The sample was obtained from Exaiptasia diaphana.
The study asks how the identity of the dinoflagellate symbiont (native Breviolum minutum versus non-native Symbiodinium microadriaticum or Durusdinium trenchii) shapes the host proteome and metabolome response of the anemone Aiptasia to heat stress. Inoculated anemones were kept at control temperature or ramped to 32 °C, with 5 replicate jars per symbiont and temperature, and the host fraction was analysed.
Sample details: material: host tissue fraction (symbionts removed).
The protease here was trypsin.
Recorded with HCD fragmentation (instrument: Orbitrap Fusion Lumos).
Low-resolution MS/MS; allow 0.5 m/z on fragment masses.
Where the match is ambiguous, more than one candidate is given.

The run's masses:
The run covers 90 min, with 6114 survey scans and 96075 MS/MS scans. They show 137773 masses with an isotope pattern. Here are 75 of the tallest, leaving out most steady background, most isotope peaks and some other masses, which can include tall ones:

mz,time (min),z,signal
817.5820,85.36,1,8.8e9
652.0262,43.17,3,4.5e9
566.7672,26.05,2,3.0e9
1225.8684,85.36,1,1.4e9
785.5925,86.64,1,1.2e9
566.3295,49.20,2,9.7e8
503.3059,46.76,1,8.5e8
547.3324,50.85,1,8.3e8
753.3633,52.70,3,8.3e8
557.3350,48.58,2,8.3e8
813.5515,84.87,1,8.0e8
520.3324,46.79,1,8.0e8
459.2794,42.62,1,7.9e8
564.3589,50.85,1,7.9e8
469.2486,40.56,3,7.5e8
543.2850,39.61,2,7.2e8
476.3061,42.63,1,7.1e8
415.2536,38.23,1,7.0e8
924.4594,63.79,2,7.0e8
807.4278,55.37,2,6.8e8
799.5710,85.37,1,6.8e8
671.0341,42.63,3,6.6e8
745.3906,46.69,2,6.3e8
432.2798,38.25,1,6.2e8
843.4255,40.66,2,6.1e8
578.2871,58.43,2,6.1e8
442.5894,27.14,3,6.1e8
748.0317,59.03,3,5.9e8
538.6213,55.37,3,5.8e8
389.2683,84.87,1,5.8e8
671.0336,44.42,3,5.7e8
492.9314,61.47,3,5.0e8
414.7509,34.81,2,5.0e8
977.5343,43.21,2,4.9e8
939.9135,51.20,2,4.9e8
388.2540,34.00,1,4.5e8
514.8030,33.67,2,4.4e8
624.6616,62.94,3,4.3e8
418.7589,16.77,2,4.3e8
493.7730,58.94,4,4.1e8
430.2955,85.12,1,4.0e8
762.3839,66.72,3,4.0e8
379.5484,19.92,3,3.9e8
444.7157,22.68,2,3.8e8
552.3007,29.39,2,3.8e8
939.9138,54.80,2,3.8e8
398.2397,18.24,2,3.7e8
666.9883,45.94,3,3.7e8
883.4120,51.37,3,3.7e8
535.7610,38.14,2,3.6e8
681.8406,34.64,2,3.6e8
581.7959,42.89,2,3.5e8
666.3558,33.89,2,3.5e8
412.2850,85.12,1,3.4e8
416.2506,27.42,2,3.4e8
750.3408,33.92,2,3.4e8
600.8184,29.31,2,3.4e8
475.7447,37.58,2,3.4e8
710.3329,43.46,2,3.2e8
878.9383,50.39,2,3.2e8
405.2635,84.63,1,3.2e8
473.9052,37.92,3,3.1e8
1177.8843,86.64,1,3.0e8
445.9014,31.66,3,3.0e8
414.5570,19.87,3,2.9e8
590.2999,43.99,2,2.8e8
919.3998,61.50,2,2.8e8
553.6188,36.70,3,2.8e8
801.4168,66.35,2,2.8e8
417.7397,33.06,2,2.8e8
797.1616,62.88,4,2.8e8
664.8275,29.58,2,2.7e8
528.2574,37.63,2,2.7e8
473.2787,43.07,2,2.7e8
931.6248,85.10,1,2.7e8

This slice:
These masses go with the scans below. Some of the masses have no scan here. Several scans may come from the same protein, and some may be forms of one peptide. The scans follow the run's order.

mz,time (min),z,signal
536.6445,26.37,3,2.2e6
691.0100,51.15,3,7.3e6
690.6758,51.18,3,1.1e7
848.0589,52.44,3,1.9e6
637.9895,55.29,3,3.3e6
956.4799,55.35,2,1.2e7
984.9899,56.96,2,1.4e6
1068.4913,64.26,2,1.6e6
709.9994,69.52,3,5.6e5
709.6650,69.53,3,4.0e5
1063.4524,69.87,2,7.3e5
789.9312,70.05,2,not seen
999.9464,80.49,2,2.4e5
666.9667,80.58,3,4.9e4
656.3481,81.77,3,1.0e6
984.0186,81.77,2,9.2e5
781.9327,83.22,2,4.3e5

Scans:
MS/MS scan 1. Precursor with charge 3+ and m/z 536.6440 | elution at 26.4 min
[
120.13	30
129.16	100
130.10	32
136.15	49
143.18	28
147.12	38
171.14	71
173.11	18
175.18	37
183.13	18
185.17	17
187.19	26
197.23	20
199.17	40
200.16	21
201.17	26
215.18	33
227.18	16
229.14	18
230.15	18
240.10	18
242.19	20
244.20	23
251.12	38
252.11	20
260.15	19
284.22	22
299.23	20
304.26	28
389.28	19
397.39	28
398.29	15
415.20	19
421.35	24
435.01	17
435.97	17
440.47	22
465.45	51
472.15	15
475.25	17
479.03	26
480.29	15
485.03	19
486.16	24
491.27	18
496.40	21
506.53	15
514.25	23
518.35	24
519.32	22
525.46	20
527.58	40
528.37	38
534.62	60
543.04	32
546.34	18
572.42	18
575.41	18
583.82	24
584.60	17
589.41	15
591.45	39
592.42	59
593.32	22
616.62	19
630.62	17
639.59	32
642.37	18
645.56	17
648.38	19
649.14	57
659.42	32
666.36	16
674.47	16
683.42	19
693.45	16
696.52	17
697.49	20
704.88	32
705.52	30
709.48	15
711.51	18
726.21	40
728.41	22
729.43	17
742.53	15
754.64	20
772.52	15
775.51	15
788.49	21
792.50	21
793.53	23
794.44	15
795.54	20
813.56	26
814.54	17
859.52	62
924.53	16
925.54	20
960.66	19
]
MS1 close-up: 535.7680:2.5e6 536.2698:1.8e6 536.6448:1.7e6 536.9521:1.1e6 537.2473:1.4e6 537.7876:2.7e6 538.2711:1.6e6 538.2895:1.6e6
Peak assignments: 260.15 [y2] | 397.39 [y3] | 496.40 [y4] | 795.54 [y7] | 924.53 [y8] | 583.82 [y10++] | 648.38 [y11++] | 704.88 [y12++] | 754.64 [y13++] | 199.17 [b2] | 683.42 [b6] | 674.47 [b12++] | 242.19 [y2-H2O] | 171.14 [a2] | 284.22 [a3]
Assignment: VVIEKNEGIEVHKL as its M+1 isotope (prob. 99%)

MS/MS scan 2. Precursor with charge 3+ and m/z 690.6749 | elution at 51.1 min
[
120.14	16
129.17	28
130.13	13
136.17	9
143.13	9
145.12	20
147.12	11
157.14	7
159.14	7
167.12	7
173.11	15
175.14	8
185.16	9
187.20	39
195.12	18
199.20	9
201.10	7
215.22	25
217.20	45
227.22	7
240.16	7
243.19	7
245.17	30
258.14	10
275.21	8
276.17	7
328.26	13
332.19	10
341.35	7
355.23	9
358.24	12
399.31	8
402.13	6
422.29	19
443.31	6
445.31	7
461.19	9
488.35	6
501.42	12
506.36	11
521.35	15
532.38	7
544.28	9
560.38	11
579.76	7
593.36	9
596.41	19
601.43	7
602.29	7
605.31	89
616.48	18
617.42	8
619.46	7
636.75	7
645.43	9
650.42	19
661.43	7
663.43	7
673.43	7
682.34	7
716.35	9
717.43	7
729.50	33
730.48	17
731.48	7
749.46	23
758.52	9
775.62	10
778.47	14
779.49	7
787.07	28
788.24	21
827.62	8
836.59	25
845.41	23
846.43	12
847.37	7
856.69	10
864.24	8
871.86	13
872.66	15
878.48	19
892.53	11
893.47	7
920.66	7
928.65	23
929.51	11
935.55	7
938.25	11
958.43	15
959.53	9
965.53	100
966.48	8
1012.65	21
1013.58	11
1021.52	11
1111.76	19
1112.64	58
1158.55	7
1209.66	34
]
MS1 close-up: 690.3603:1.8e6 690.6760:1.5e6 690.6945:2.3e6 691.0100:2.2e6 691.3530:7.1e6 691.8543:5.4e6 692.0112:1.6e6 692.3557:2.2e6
Peak assignments: 175.14 [y1] | 506.36 [y4] | 593.36 [y5] | 778.47 [y7] | 892.53 [y8] | 1021.52 [y9] | 1158.55 [y10] | 579.76 [y10++] | 636.75 [y11++] | 729.50 [y12++] | 758.52 [y13++] | 787.07 [y14++] | 836.59 [y15++] | 871.86 [y16++] | 928.65 [y17++] | 215.22 [b2] | 328.26 [b3] | 399.31 [b4] | 682.34 [b13++] | 157.14 [y1-H2O] | 245.17 [y2-NH3] | 488.35 [y4-H2O] | 673.43 [b13-H2O++] | 187.20 [a2] | 120.14 [imm. F] | 159.14 [imm. W] | 779.49 [y7 M+1] | 893.47 [y8 M+1]
Assignment: TLLAVGGWNHENANSPFSR (prob. 99%)

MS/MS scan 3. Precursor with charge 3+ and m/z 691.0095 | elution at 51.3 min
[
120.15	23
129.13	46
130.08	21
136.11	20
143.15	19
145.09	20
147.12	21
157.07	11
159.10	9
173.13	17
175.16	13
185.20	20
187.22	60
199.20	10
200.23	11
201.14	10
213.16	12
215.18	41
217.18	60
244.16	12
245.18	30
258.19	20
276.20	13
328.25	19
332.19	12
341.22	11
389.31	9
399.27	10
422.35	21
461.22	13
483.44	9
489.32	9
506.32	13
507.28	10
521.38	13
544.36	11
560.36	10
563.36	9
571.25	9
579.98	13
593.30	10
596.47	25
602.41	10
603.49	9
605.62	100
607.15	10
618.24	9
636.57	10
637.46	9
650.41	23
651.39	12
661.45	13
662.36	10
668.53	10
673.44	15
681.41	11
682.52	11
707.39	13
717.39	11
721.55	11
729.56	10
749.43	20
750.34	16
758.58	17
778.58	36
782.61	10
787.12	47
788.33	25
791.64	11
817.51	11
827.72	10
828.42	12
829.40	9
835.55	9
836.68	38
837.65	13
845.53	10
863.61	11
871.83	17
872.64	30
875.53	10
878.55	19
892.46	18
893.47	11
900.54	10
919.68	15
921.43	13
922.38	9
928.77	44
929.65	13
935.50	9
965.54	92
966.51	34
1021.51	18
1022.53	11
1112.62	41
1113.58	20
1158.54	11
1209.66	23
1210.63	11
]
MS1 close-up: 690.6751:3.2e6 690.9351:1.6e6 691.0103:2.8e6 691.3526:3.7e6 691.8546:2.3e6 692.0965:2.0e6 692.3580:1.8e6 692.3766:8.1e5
Peak assignments: 175.16 [y1] | 506.32 [y4] | 593.30 [y5] | 707.39 [y6] | 778.58 [y7] | 892.46 [y8] | 1021.51 [y9] | 1158.54 [y10] | 579.98 [y10++] | 758.58 [y13++] | 787.12 [y14++] | 836.68 [y15++] | 871.83 [y16++] | 928.77 [y17++] | 215.18 [b2] | 328.25 [b3] | 399.27 [b4] | 157.07 [y1-H2O] | 244.16 [y2-H2O] | 187.22 [a2] | 120.15 [imm. F] | 159.10 [imm. W] | 893.47 [y8 M+1] | 1022.53 [y9 M+1]
Assignment: TLLAVGGWNHENANSPFSR as its M+1 isotope (prob. 99%)

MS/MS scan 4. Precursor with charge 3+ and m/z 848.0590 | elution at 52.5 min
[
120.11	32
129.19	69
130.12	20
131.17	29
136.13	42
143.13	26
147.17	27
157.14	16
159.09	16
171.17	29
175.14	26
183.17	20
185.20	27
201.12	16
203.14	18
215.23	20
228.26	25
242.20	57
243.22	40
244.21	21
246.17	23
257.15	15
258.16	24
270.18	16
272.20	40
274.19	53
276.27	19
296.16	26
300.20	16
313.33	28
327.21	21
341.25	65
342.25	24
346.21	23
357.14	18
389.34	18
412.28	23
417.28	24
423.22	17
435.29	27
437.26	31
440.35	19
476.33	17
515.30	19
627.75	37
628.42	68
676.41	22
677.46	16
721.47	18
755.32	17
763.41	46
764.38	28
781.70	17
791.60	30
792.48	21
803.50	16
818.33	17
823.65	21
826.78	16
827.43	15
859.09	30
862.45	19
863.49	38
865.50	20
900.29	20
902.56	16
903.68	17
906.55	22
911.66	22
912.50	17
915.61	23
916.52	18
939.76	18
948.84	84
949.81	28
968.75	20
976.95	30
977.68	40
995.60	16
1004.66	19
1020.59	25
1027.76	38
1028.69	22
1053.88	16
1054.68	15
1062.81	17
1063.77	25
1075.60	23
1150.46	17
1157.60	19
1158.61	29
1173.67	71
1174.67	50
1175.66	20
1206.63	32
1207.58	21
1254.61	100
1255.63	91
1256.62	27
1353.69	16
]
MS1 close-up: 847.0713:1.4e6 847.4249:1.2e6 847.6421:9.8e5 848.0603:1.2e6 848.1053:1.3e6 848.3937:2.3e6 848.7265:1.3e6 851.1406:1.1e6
Peak assignments: 175.14 [y1] | 272.20 [y2] | 435.29 [y3] | 676.41 [y5] | 791.60 [y6] | 906.55 [y7] | 1020.59 [y8] | 1206.63 [y9] | 823.65 [y12++] | 859.09 [y13++] | 915.61 [y14++] | 228.26 [b2] | 157.14 [y1-H2O] | 417.28 [y3-H2O] | 136.13 [imm. Y] | 159.09 [imm. W]
Assignment: INQNNELAM(+15.99)YEWNDDKLYPR (prob. 99%)

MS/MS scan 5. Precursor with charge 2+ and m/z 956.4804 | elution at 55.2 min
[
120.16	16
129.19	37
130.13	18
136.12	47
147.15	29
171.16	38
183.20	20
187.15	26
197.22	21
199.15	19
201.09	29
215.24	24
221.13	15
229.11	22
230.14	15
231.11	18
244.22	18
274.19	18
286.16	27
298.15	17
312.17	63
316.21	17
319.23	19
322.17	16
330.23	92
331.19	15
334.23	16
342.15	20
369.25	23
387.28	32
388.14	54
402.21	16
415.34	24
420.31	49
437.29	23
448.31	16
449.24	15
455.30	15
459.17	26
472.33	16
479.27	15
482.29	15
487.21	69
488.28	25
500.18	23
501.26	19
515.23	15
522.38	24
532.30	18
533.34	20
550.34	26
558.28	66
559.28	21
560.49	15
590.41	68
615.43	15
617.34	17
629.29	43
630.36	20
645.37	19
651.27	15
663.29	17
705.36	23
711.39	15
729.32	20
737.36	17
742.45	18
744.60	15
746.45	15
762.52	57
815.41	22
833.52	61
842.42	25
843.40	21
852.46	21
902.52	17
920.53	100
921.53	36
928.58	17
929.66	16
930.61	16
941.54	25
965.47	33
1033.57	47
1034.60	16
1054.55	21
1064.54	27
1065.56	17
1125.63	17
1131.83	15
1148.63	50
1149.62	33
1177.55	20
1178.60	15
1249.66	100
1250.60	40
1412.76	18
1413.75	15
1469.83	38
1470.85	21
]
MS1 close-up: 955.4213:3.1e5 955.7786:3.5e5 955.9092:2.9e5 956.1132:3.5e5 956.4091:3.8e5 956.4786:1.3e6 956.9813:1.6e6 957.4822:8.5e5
Peak assignments: 147.15 [y1] | 319.23 [y3] | 420.31 [y4] | 533.34 [y5] | 590.41 [y6] | 705.36 [y7] | 762.52 [y8] | 833.52 [y9] | 920.53 [y10] | 1033.57 [y11] | 1148.63 [y12] | 1249.66 [y13] | 1412.76 [y14] | 1469.83 [y15] | 215.24 [b2] | 330.23 [b3] | 663.29 [b6] | 129.19 [y1-H2O] | 902.52 [y10-H2O] | 197.22 [b2-H2O] | 312.17 [b3-H2O] | 482.29 [b5-H2O] | 645.37 [b6-H2O] | 746.45 [b7-H2O] | 187.15 [a2] | 415.34 [a4] | 472.33 [a5] | 136.12 [imm. Y] | 921.53 [y10 M+1] | 1034.60 [y11 M+1] | 1149.62 [y12 M+1] | 1250.60 [y13 M+1] | 1413.75 [y14 M+1] | 1470.85 [y15 M+1]
Assignment: LTDLGYTDLSAGDGLTATK (prob. 99%)

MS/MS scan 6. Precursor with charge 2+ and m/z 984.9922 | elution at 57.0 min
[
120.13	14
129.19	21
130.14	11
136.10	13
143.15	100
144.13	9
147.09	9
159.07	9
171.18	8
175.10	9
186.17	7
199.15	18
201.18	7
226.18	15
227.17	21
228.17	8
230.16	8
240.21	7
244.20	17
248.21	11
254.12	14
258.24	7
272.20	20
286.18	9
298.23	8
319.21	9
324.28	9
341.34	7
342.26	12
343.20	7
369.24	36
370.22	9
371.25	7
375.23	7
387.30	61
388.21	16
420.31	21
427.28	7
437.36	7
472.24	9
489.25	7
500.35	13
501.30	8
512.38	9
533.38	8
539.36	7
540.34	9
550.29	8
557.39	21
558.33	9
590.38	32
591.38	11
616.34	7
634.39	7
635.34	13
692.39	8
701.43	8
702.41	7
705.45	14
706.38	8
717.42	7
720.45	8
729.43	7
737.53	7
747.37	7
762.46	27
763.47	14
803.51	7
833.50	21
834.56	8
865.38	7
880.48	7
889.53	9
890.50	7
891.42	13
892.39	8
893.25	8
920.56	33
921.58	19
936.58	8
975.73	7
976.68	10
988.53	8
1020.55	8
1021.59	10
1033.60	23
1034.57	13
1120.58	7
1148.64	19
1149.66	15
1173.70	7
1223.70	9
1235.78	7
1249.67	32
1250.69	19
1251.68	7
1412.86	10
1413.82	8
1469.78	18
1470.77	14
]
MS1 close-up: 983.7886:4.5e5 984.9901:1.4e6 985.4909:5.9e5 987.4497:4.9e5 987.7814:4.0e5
Against scan 5, this peptide measures about 57.02 Da heavier. Recurring here: scan 5's y8, y9, y10, y11, y12, y13, y14 and y15. Moved by the same mass: scan 5's b2 to 272.20, b3 to 387.30, b6 to 720.45.
Peak assignments: 147.09 [y1] | 248.21 [y2] | 319.21 [y3] | 420.31 [y4] | 533.38 [y5] | 590.38 [y6] | 705.45 [y7] | 762.46 [y8] | 833.50 [y9] | 920.56 [y10] | 1033.60 [y11] | 1148.64 [y12] | 1249.67 [y13] | 1412.86 [y14] | 1469.78 [y15] | 171.18 [b1] | 272.20 [b2] | 387.30 [b3] | 500.35 [b4] | 557.39 [b5] | 720.45 [b6] | 936.58 [b8] | 129.19 [y1-H2O] | 230.16 [y2-H2O] | 616.34 [y13-H2O++] | 254.12 [b2-H2O] | 369.24 [b3-H2O] | 539.36 [b5-H2O] | 803.51 [b7-H2O] | 143.15 [a1] | 244.20 [a2] | 472.24 [a4] | 692.39 [a6] | 1021.59 [a9] | 136.10 [imm. Y] | 370.22 [b3-H2O M+1] | 388.21 [b3 M+1] | 558.33 [b5 M+1] | 591.38 [y6 M+1] | 763.47 [y8 M+1] | 834.56 [y9 M+1] | 921.58 [y10 M+1] | 1034.57 [y11 M+1] | 1149.66 [y12 M+1] | 1250.69 [y13 M+1] | 1413.82 [y14 M+1] | 1470.77 [y15 M+1]
Assignment: (+57.02)-LTDLGYTDLSAGDGLTATK (prob. 85%); or something else (prob. 15%)

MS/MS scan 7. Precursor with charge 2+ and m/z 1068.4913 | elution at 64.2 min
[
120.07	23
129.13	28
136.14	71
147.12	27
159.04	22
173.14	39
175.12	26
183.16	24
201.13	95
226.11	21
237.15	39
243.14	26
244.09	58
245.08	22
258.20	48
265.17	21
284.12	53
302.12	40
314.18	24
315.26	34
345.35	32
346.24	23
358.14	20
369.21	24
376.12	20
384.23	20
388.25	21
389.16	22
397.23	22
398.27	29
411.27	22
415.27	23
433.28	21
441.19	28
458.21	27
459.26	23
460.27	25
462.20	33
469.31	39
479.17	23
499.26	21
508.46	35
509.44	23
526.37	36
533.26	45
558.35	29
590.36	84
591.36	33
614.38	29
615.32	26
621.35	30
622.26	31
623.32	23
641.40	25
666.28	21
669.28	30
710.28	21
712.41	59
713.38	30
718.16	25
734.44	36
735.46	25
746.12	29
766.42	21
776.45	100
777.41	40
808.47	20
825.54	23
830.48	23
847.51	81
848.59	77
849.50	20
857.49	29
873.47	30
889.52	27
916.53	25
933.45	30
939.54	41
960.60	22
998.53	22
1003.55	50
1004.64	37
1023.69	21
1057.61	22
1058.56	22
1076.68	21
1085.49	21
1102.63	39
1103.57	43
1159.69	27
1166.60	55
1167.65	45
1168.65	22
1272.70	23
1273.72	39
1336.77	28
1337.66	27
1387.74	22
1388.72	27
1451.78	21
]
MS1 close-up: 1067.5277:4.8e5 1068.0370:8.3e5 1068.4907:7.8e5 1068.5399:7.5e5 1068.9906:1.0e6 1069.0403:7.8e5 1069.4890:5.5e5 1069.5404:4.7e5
Peak assignments: 147.12 [y1] | 244.09 [y2] | 315.26 [y3] | 462.20 [y4] | 533.26 [y5] | 590.36 [y6] | 776.45 [y7] | 889.52 [y8] | 1003.55 [y9] | 1166.60 [y10] | 1336.77 [y12] | 1451.78 [y13] | 201.13 [b2] | 302.12 [b3] | 857.49 [b8] | 129.13 [y1-H2O] | 226.11 [y2-H2O] | 183.16 [b2-H2O] | 284.12 [b3-H2O] | 173.14 [a2] | 136.14 [imm. Y] | 159.04 [imm. W] | 591.36 [y6 M+1] | 777.41 [y7 M+1] | 1004.64 [y9 M+1] | 1167.65 [y10 M+1] | 1337.66 [y12 M+1]
Assignment: AETYGYDGLYNIWGAM(+15.99)APK (prob. 99%)

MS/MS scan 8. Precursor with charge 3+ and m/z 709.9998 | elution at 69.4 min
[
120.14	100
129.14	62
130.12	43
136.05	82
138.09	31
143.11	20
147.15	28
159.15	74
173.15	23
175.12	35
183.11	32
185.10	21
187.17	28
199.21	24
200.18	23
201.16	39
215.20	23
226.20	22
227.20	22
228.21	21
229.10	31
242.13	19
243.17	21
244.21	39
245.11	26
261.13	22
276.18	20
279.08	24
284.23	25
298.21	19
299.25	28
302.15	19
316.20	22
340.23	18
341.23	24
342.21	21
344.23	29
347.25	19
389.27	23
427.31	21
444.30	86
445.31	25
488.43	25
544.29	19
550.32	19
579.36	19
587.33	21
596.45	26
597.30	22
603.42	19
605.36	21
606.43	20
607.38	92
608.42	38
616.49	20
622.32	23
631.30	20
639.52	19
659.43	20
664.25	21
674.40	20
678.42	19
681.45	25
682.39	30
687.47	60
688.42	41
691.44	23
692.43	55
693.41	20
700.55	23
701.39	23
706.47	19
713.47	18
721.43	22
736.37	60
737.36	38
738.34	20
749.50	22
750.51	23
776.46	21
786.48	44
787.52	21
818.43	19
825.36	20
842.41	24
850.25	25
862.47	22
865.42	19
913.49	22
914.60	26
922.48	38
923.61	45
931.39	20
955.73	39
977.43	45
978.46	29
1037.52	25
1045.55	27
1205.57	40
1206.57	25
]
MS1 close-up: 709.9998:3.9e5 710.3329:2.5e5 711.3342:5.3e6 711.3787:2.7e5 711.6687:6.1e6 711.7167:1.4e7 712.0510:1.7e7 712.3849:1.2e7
Peak assignments: 175.12 [y1] | 276.18 [y2] | 347.25 [y3] | 444.30 [y4] | 607.38 [y5] | 736.37 [y6] | 922.48 [y7] | 1037.52 [y8] | 692.43 [b5] | 862.47 [b7] | 977.43 [b8] | 1205.57 [b10] | 603.42 [b10++] | 842.41 [b13++] | 298.21 [b2-NH3] | 687.47 [b11-H2O++] | 120.14 [imm. F] | 136.05 [imm. Y] | 159.15 [imm. W] | 445.31 [y4 M+1] | 608.42 [y5 M+1] | 693.41 [b5 M+1] | 978.46 [b8 M+1] | 1206.57 [b10 M+1]
Assignment: KWDFDGLDLDWEYPATR as its M+1 isotope (prob. 99%)

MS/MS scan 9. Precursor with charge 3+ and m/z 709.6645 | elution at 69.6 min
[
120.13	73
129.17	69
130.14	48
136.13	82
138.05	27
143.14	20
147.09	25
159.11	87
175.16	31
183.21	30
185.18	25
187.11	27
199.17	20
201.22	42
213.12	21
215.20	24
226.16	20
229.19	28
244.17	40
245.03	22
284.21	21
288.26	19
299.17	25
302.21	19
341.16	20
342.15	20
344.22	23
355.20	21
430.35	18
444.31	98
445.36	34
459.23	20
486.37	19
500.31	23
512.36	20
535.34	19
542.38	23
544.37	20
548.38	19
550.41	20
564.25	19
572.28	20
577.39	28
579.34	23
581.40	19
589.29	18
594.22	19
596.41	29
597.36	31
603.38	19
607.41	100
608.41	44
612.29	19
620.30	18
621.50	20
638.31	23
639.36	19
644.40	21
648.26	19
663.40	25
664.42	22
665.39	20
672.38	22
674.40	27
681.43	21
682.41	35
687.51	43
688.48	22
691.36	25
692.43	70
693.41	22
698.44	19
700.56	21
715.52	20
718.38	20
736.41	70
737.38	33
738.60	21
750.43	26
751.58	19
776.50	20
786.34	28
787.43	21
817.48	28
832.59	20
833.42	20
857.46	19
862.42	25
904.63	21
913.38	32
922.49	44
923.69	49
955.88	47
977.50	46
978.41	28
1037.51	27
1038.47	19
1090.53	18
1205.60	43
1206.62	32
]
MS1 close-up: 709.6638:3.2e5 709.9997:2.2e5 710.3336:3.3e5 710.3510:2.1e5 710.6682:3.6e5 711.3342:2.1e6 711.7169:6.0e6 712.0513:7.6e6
Peak assignments: 175.16 [y1] | 444.31 [y4] | 607.41 [y5] | 736.41 [y6] | 922.49 [y7] | 1037.51 [y8] | 430.35 [b3] | 577.39 [b4] | 692.43 [b5] | 862.42 [b7] | 977.50 [b8] | 1090.53 [b9] | 1205.60 [b10] | 603.38 [b10++] | 687.51 [b11-H2O++] | 718.38 [y12++ or y6-H2O] | 120.13 [imm. F] | 136.13 [imm. Y] | 159.11 [imm. W] | 445.36 [y4 M+1] | 608.41 [y5 M+1] | 693.41 [b5 M+1] | 737.38 [y6 M+1] | 978.41 [b8 M+1] | 1038.47 [y8 M+1] | 1206.62 [b10 M+1]
Assignment: KWDFDGLDLDWEYPATR (prob. 99%)

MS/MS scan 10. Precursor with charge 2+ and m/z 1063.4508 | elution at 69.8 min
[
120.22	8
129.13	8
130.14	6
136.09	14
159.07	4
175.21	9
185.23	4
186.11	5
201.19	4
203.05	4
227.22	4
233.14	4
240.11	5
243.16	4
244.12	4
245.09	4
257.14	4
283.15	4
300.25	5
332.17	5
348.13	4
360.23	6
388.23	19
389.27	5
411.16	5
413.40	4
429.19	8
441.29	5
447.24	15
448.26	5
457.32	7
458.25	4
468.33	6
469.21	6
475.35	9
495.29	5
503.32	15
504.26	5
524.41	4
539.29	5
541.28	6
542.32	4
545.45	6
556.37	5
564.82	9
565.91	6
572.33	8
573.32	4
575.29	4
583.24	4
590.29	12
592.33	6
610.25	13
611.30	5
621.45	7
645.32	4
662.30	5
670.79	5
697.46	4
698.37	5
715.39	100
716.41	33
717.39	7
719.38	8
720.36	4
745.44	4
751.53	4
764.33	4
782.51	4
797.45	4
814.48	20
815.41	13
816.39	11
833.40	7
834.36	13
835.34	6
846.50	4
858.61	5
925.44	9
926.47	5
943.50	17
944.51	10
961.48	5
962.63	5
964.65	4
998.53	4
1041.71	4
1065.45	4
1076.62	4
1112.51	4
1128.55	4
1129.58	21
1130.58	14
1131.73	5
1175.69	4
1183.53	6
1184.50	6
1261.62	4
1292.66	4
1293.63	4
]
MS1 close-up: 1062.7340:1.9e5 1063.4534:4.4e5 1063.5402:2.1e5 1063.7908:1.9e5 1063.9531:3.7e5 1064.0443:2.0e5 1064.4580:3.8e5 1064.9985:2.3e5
Peak assignments: 175.21 [y1] | 503.32 [y4] | 715.39 [y6] | 814.48 [y7] | 943.50 [y8] | 1129.58 [y9] | 1292.66 [y10] | 475.35 [b4] | 590.29 [b5] | 719.38 [b6] | 834.36 [b7] | 1183.53 [b9] | 697.46 [y6-H2O] | 698.37 [y6-NH3] | 797.45 [y7-NH3] | 925.44 [y8-H2O] | 1112.51 [y9-NH3] | 457.32 [b4-H2O] | 572.33 [b5-H2O] | 360.23 [a3] | 447.24 [a4] | 388.23 [y3 or b3] | 136.09 [imm. Y] | 159.07 [imm. W] | 504.26 [y4 M+1] | 716.41 [y6 M+1] | 720.36 [b6 M+1] | 815.41 [y7 M+1] | 835.34 [b7 M+1] | 944.51 [y8 M+1] | 1130.58 [y9 M+1] | 1184.50 [b9 M+1]
Assignment: (-17.03)-QLYSDEDYWEVPDDNVR (prob. 99%)

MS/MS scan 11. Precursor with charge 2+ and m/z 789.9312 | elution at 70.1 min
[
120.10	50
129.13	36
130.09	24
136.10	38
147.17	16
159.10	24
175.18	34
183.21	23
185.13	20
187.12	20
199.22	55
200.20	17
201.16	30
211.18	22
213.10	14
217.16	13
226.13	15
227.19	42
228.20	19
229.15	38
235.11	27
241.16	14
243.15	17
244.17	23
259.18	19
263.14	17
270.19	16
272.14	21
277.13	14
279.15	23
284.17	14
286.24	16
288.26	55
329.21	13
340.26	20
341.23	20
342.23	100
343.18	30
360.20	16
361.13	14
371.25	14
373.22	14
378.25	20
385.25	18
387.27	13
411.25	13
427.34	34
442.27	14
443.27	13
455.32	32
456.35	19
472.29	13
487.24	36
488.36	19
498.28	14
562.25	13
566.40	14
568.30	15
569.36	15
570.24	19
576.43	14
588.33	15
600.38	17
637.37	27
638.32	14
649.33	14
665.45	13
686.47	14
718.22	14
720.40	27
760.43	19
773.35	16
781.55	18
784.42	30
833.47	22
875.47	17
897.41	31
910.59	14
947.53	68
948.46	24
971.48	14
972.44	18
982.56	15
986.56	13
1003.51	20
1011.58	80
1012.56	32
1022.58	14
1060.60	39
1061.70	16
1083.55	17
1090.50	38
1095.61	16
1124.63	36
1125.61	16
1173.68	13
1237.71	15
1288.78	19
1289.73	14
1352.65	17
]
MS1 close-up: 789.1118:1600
Peak assignments: 175.18 [y1] | 288.26 [y2] | 566.40 [y4] | 637.37 [y5] | 784.42 [y6] | 897.41 [y7] | 1011.58 [y8] | 1124.63 [y9] | 1237.71 [y10] | 1352.65 [y11] | 227.19 [b2] | 342.23 [b3] | 455.32 [b4] | 568.30 [b5] | 270.19 [y2-H2O] | 385.25 [y3-H2O] | 665.45 [b6-NH3] | 199.22 [a2] | 427.34 [a4] | 136.10 [imm. Y] | 638.32 [y5 M+1] | 1012.56 [y8 M+1] | 1125.61 [y9 M+1]
Assignment: ILDLINLM(+15.99)AYDLR (prob. 99%)

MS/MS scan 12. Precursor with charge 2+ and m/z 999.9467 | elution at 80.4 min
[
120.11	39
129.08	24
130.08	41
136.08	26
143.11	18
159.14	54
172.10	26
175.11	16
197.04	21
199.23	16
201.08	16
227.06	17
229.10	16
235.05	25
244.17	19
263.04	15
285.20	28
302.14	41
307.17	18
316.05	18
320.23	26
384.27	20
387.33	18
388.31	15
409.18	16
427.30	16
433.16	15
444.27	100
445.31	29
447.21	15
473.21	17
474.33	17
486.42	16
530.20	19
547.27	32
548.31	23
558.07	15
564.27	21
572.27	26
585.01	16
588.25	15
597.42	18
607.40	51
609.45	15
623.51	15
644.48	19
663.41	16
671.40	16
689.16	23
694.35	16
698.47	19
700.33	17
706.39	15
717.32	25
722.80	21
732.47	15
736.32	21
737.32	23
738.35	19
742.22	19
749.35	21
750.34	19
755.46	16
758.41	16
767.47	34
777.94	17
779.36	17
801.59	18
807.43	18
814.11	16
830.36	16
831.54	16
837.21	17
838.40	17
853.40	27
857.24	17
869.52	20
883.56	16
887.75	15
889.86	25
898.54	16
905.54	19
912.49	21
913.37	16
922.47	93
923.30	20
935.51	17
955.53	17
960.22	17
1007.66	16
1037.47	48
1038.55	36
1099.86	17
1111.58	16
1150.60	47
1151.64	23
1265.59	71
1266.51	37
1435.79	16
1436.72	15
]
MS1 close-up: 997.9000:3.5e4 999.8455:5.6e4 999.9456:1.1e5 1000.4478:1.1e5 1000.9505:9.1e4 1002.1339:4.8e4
Relative to scan 9, the neutral mass is about 128.09 Da lighter. Shared peaks include scan 9's y1, y4, y5, y6, y7 and y8. Shifted by that mass: scan 9's b3 to 302.14 (b2 here), b5 to 564.27 (b4 here).
Peak assignments: 175.11 [y1] | 444.27 [y4] | 607.40 [y5] | 736.32 [y6] | 922.47 [y7] | 1037.47 [y8] | 1150.60 [y9] | 1265.59 [y10] | 1435.79 [y12] | 302.14 [b2] | 564.27 [b4] | 706.39 [a6] | 120.11 [imm. F] | 136.08 [imm. Y] | 445.31 [y4 M+1] | 923.30 [y7 M+1] | 1038.55 [y8 M+1] | 1151.64 [y9 M+1] | 1266.51 [y10 M+1] | 1436.72 [y12 M+1]
Assignment: WDFDGLDLDWEYPATR (prob. 99%)

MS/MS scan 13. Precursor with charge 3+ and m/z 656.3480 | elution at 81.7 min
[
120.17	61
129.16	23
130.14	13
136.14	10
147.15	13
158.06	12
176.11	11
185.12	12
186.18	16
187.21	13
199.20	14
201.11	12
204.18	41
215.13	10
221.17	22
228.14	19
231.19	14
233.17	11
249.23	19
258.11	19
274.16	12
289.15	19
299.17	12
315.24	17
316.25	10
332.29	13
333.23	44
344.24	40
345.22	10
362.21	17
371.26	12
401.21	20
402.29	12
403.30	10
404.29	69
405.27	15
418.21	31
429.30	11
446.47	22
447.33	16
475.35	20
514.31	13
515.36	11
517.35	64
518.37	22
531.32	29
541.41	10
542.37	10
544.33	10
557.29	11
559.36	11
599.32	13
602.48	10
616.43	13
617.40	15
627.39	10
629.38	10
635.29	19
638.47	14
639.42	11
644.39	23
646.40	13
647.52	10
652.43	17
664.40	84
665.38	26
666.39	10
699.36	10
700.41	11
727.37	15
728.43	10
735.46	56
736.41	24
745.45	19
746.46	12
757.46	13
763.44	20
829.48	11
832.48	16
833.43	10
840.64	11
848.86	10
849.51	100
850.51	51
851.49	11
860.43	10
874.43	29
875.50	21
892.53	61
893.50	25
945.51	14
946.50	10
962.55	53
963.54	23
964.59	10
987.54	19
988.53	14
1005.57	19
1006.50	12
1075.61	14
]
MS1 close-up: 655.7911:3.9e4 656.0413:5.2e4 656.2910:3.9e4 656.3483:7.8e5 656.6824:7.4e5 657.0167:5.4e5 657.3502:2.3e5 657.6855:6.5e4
Peak assignments: 147.15 [y1] | 204.18 [y2] | 333.23 [y3] | 404.29 [y4] | 517.35 [y5] | 664.40 [y6] | 735.46 [y7] | 849.51 [y8] | 962.55 [y9] | 1075.61 [y10] | 249.23 [b2] | 362.21 [b3] | 475.35 [b4] | 635.29 [b5] | 763.44 [b6] | 892.53 [b7] | 1005.57 [b8] | 652.43 [b11++] | 129.16 [y1-H2O] | 186.18 [y2-H2O] | 315.24 [y3-H2O] | 646.40 [y6-H2O] | 231.19 [b2-H2O] | 344.24 [b3-H2O] | 745.45 [b6-H2O] | 874.43 [b7-H2O] | 221.17 [a2] | 120.17 [imm. F] | 405.27 [y4 M+1] | 518.37 [y5 M+1] | 665.38 [y6 M+1] | 736.41 [y7 M+1] | 746.46 [b6-H2O M+1] | 850.51 [y8 M+1] | 893.50 [b7 M+1] | 963.54 [y9 M+1] | 1006.50 [b8 M+1]
Assignment: FTILC(+57.02)QELLNAFIAEGK (prob. 99%)

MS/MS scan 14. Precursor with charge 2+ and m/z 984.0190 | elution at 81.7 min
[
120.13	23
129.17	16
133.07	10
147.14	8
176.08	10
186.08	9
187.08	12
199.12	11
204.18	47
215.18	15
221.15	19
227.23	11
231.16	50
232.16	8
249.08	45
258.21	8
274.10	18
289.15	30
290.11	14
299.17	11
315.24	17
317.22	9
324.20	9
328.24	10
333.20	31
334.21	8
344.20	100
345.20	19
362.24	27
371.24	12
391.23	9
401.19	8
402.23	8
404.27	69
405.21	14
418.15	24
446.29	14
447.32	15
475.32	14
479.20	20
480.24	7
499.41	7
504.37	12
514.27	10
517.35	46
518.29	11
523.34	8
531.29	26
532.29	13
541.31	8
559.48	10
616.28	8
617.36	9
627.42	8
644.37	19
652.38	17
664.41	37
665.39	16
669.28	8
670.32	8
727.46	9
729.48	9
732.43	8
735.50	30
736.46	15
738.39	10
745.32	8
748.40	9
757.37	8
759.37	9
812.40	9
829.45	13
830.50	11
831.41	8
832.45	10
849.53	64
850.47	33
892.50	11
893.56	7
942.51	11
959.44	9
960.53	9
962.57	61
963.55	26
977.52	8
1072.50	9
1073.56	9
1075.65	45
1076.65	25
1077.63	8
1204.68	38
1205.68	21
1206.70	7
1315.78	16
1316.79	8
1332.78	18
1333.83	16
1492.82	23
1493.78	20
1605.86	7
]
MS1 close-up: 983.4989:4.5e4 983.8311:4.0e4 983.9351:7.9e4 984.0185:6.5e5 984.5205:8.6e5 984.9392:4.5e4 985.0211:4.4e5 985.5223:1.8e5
Same neutral mass as scan 13, at another charge and at about the same time. Shared peaks include that scan's y3, y4, y5, y6, y7, y8, y9 and y10.
Peak assignments: 147.14 [y1] | 204.18 [y2] | 333.20 [y3] | 404.27 [y4] | 517.35 [y5] | 664.41 [y6] | 735.50 [y7] | 849.53 [y8] | 962.57 [y9] | 1075.65 [y10] | 1204.68 [y11] | 1332.78 [y12] | 1492.82 [y13] | 1605.86 [y14] | 249.08 [b2] | 362.24 [b3] | 475.32 [b4] | 892.50 [b7] | 129.17 [y1-H2O] | 186.08 [y2-H2O] | 315.24 [y3-H2O] | 499.41 [y5-H2O] | 832.45 [y8-NH3] | 231.16 [b2-H2O] | 344.20 [b3-H2O] | 617.36 [b5-H2O] | 745.32 [b6-H2O] | 221.15 [a2] | 447.32 [a4] | 977.52 [a8] | 405.21 [y4 M+1] | 518.29 [y5 M+1] | 665.39 [y6 M+1] | 736.46 [y7 M+1] | 850.47 [y8 M+1] | 893.56 [b7 M+1] | 963.55 [y9 M+1] | 1076.65 [y10 M+1] | 1205.68 [y11 M+1] | 1333.83 [y12 M+1] | 1493.78 [y13 M+1]
Assignment: FTILC(+57.02)QELLNAFIAEGK (prob. 99%)

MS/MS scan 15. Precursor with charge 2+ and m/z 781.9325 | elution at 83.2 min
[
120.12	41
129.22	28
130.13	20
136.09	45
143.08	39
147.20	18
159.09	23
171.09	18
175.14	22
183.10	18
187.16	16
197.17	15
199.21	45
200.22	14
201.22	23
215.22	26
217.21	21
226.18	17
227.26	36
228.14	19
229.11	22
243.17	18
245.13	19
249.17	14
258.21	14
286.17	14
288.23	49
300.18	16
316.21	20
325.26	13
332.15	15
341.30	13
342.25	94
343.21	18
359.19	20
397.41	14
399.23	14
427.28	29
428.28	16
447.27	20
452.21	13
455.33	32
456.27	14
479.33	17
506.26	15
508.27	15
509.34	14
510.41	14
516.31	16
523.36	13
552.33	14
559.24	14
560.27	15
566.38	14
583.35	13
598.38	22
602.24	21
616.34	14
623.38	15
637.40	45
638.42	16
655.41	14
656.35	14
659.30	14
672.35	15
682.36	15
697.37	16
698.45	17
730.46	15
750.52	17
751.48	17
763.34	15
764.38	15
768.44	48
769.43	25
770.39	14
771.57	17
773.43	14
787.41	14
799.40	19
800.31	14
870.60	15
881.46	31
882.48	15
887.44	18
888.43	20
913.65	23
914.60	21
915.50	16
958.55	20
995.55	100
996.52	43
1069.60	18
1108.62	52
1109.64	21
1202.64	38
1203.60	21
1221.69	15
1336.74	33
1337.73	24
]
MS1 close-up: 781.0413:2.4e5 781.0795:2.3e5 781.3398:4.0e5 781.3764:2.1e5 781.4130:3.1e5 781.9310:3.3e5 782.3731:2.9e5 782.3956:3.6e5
Against scan 11, this peptide measures about 16.00 Da lighter. Recurring here: that scan's b2, b3, b4, y1, y2, y4 and y5. Shifted by that mass: scan 11's y6 to 768.44, y7 to 881.46, y8 to 995.55, y9 to 1108.62, y10 to 1221.69.
Peak assignments: 175.14 [y1] | 288.23 [y2] | 566.38 [y4] | 637.40 [y5] | 768.44 [y6] | 881.46 [y7] | 995.55 [y8] | 1108.62 [y9] | 1221.69 [y10] | 1336.74 [y11] | 227.26 [b2] | 342.25 [b3] | 455.33 [b4] | 682.36 [b6] | 199.21 [a2] | 427.28 [a4] | 136.09 [imm. Y] | 638.42 [y5 M+1] | 769.43 [y6 M+1] | 882.48 [y7 M+1] | 996.52 [y8 M+1] | 1109.64 [y9 M+1] | 1337.73 [y11 M+1]
Assignment: ILDLINLMAYDLR (prob. 99%)

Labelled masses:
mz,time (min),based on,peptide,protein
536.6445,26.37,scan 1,VVIEKNEGIEVHKL as its M+1 isotope,Ammonium transporter AmtB-like domain-containing protein (A0A913X9L0)
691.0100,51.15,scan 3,TLLAVGGWNHENANSPFSR as its M+1 isotope,GH18 domain-containing protein (A0A913YJQ2)
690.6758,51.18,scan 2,TLLAVGGWNHENANSPFSR,GH18 domain-containing protein (A0A913YJQ2)
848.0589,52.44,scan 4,INQNNELAM(+15.99)YEWNDDKLYPR,GH18 domain-containing protein (A0A913YJQ2)
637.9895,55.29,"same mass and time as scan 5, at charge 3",LTDLGYTDLSAGDGLTATK,a variant or close relative of Ammonium transporter AmtB-like domain-containing protein (A0A913X9L0)
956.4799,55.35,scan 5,LTDLGYTDLSAGDGLTATK,a variant or close relative of Ammonium transporter AmtB-like domain-containing protein (A0A913X9L0)
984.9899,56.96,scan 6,(+57.02)-LTDLGYTDLSAGDGLTATK,a variant or close relative of Ammonium transporter AmtB-like domain-containing protein (A0A913X9L0)
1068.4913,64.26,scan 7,AETYGYDGLYNIWGAM(+15.99)APK,Ammonium transporter AmtB-like domain-containing protein (A0A913X9L0)
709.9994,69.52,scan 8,KWDFDGLDLDWEYPATR as its M+1 isotope,GH18 domain-containing protein (A0A913YJQ2)
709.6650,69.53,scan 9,KWDFDGLDLDWEYPATR,GH18 domain-containing protein (A0A913YJQ2)
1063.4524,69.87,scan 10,(-17.03)-QLYSDEDYWEVPDDNVR,Ammonium transporter AmtB-like domain-containing protein (A0A913X9L0)
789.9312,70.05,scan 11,ILDLINLM(+15.99)AYDLR,GH18 domain-containing protein (A0A913YJQ2)
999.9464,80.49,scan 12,WDFDGLDLDWEYPATR,GH18 domain-containing protein (A0A913YJQ2)
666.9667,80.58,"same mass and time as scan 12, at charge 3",WDFDGLDLDWEYPATR,GH18 domain-containing protein (A0A913YJQ2)
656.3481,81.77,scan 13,FTILC(+57.02)QELLNAFIAEGK,GH18 domain-containing protein (A0A913YJQ2)
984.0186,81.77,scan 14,FTILC(+57.02)QELLNAFIAEGK,GH18 domain-containing protein (A0A913YJQ2)
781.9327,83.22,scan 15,ILDLINLMAYDLR,GH18 domain-containing protein (A0A913YJQ2)

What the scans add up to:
- Scans 1, 5, 6, 7 and 10: 4 peptides of Ammonium transporter AmtB-like domain-containing protein (A0A913X9L0) or of its close relatives.
- Scans 2, 3, 4, 8, 9, 11, 12, 13, 14 and 15: 6 peptides of GH18 domain-containing protein (A0A913YJQ2). These scans cover residues 59-78, 91-109, 131-146, 157-173, 205-217 and 616-632 of its 969 residues.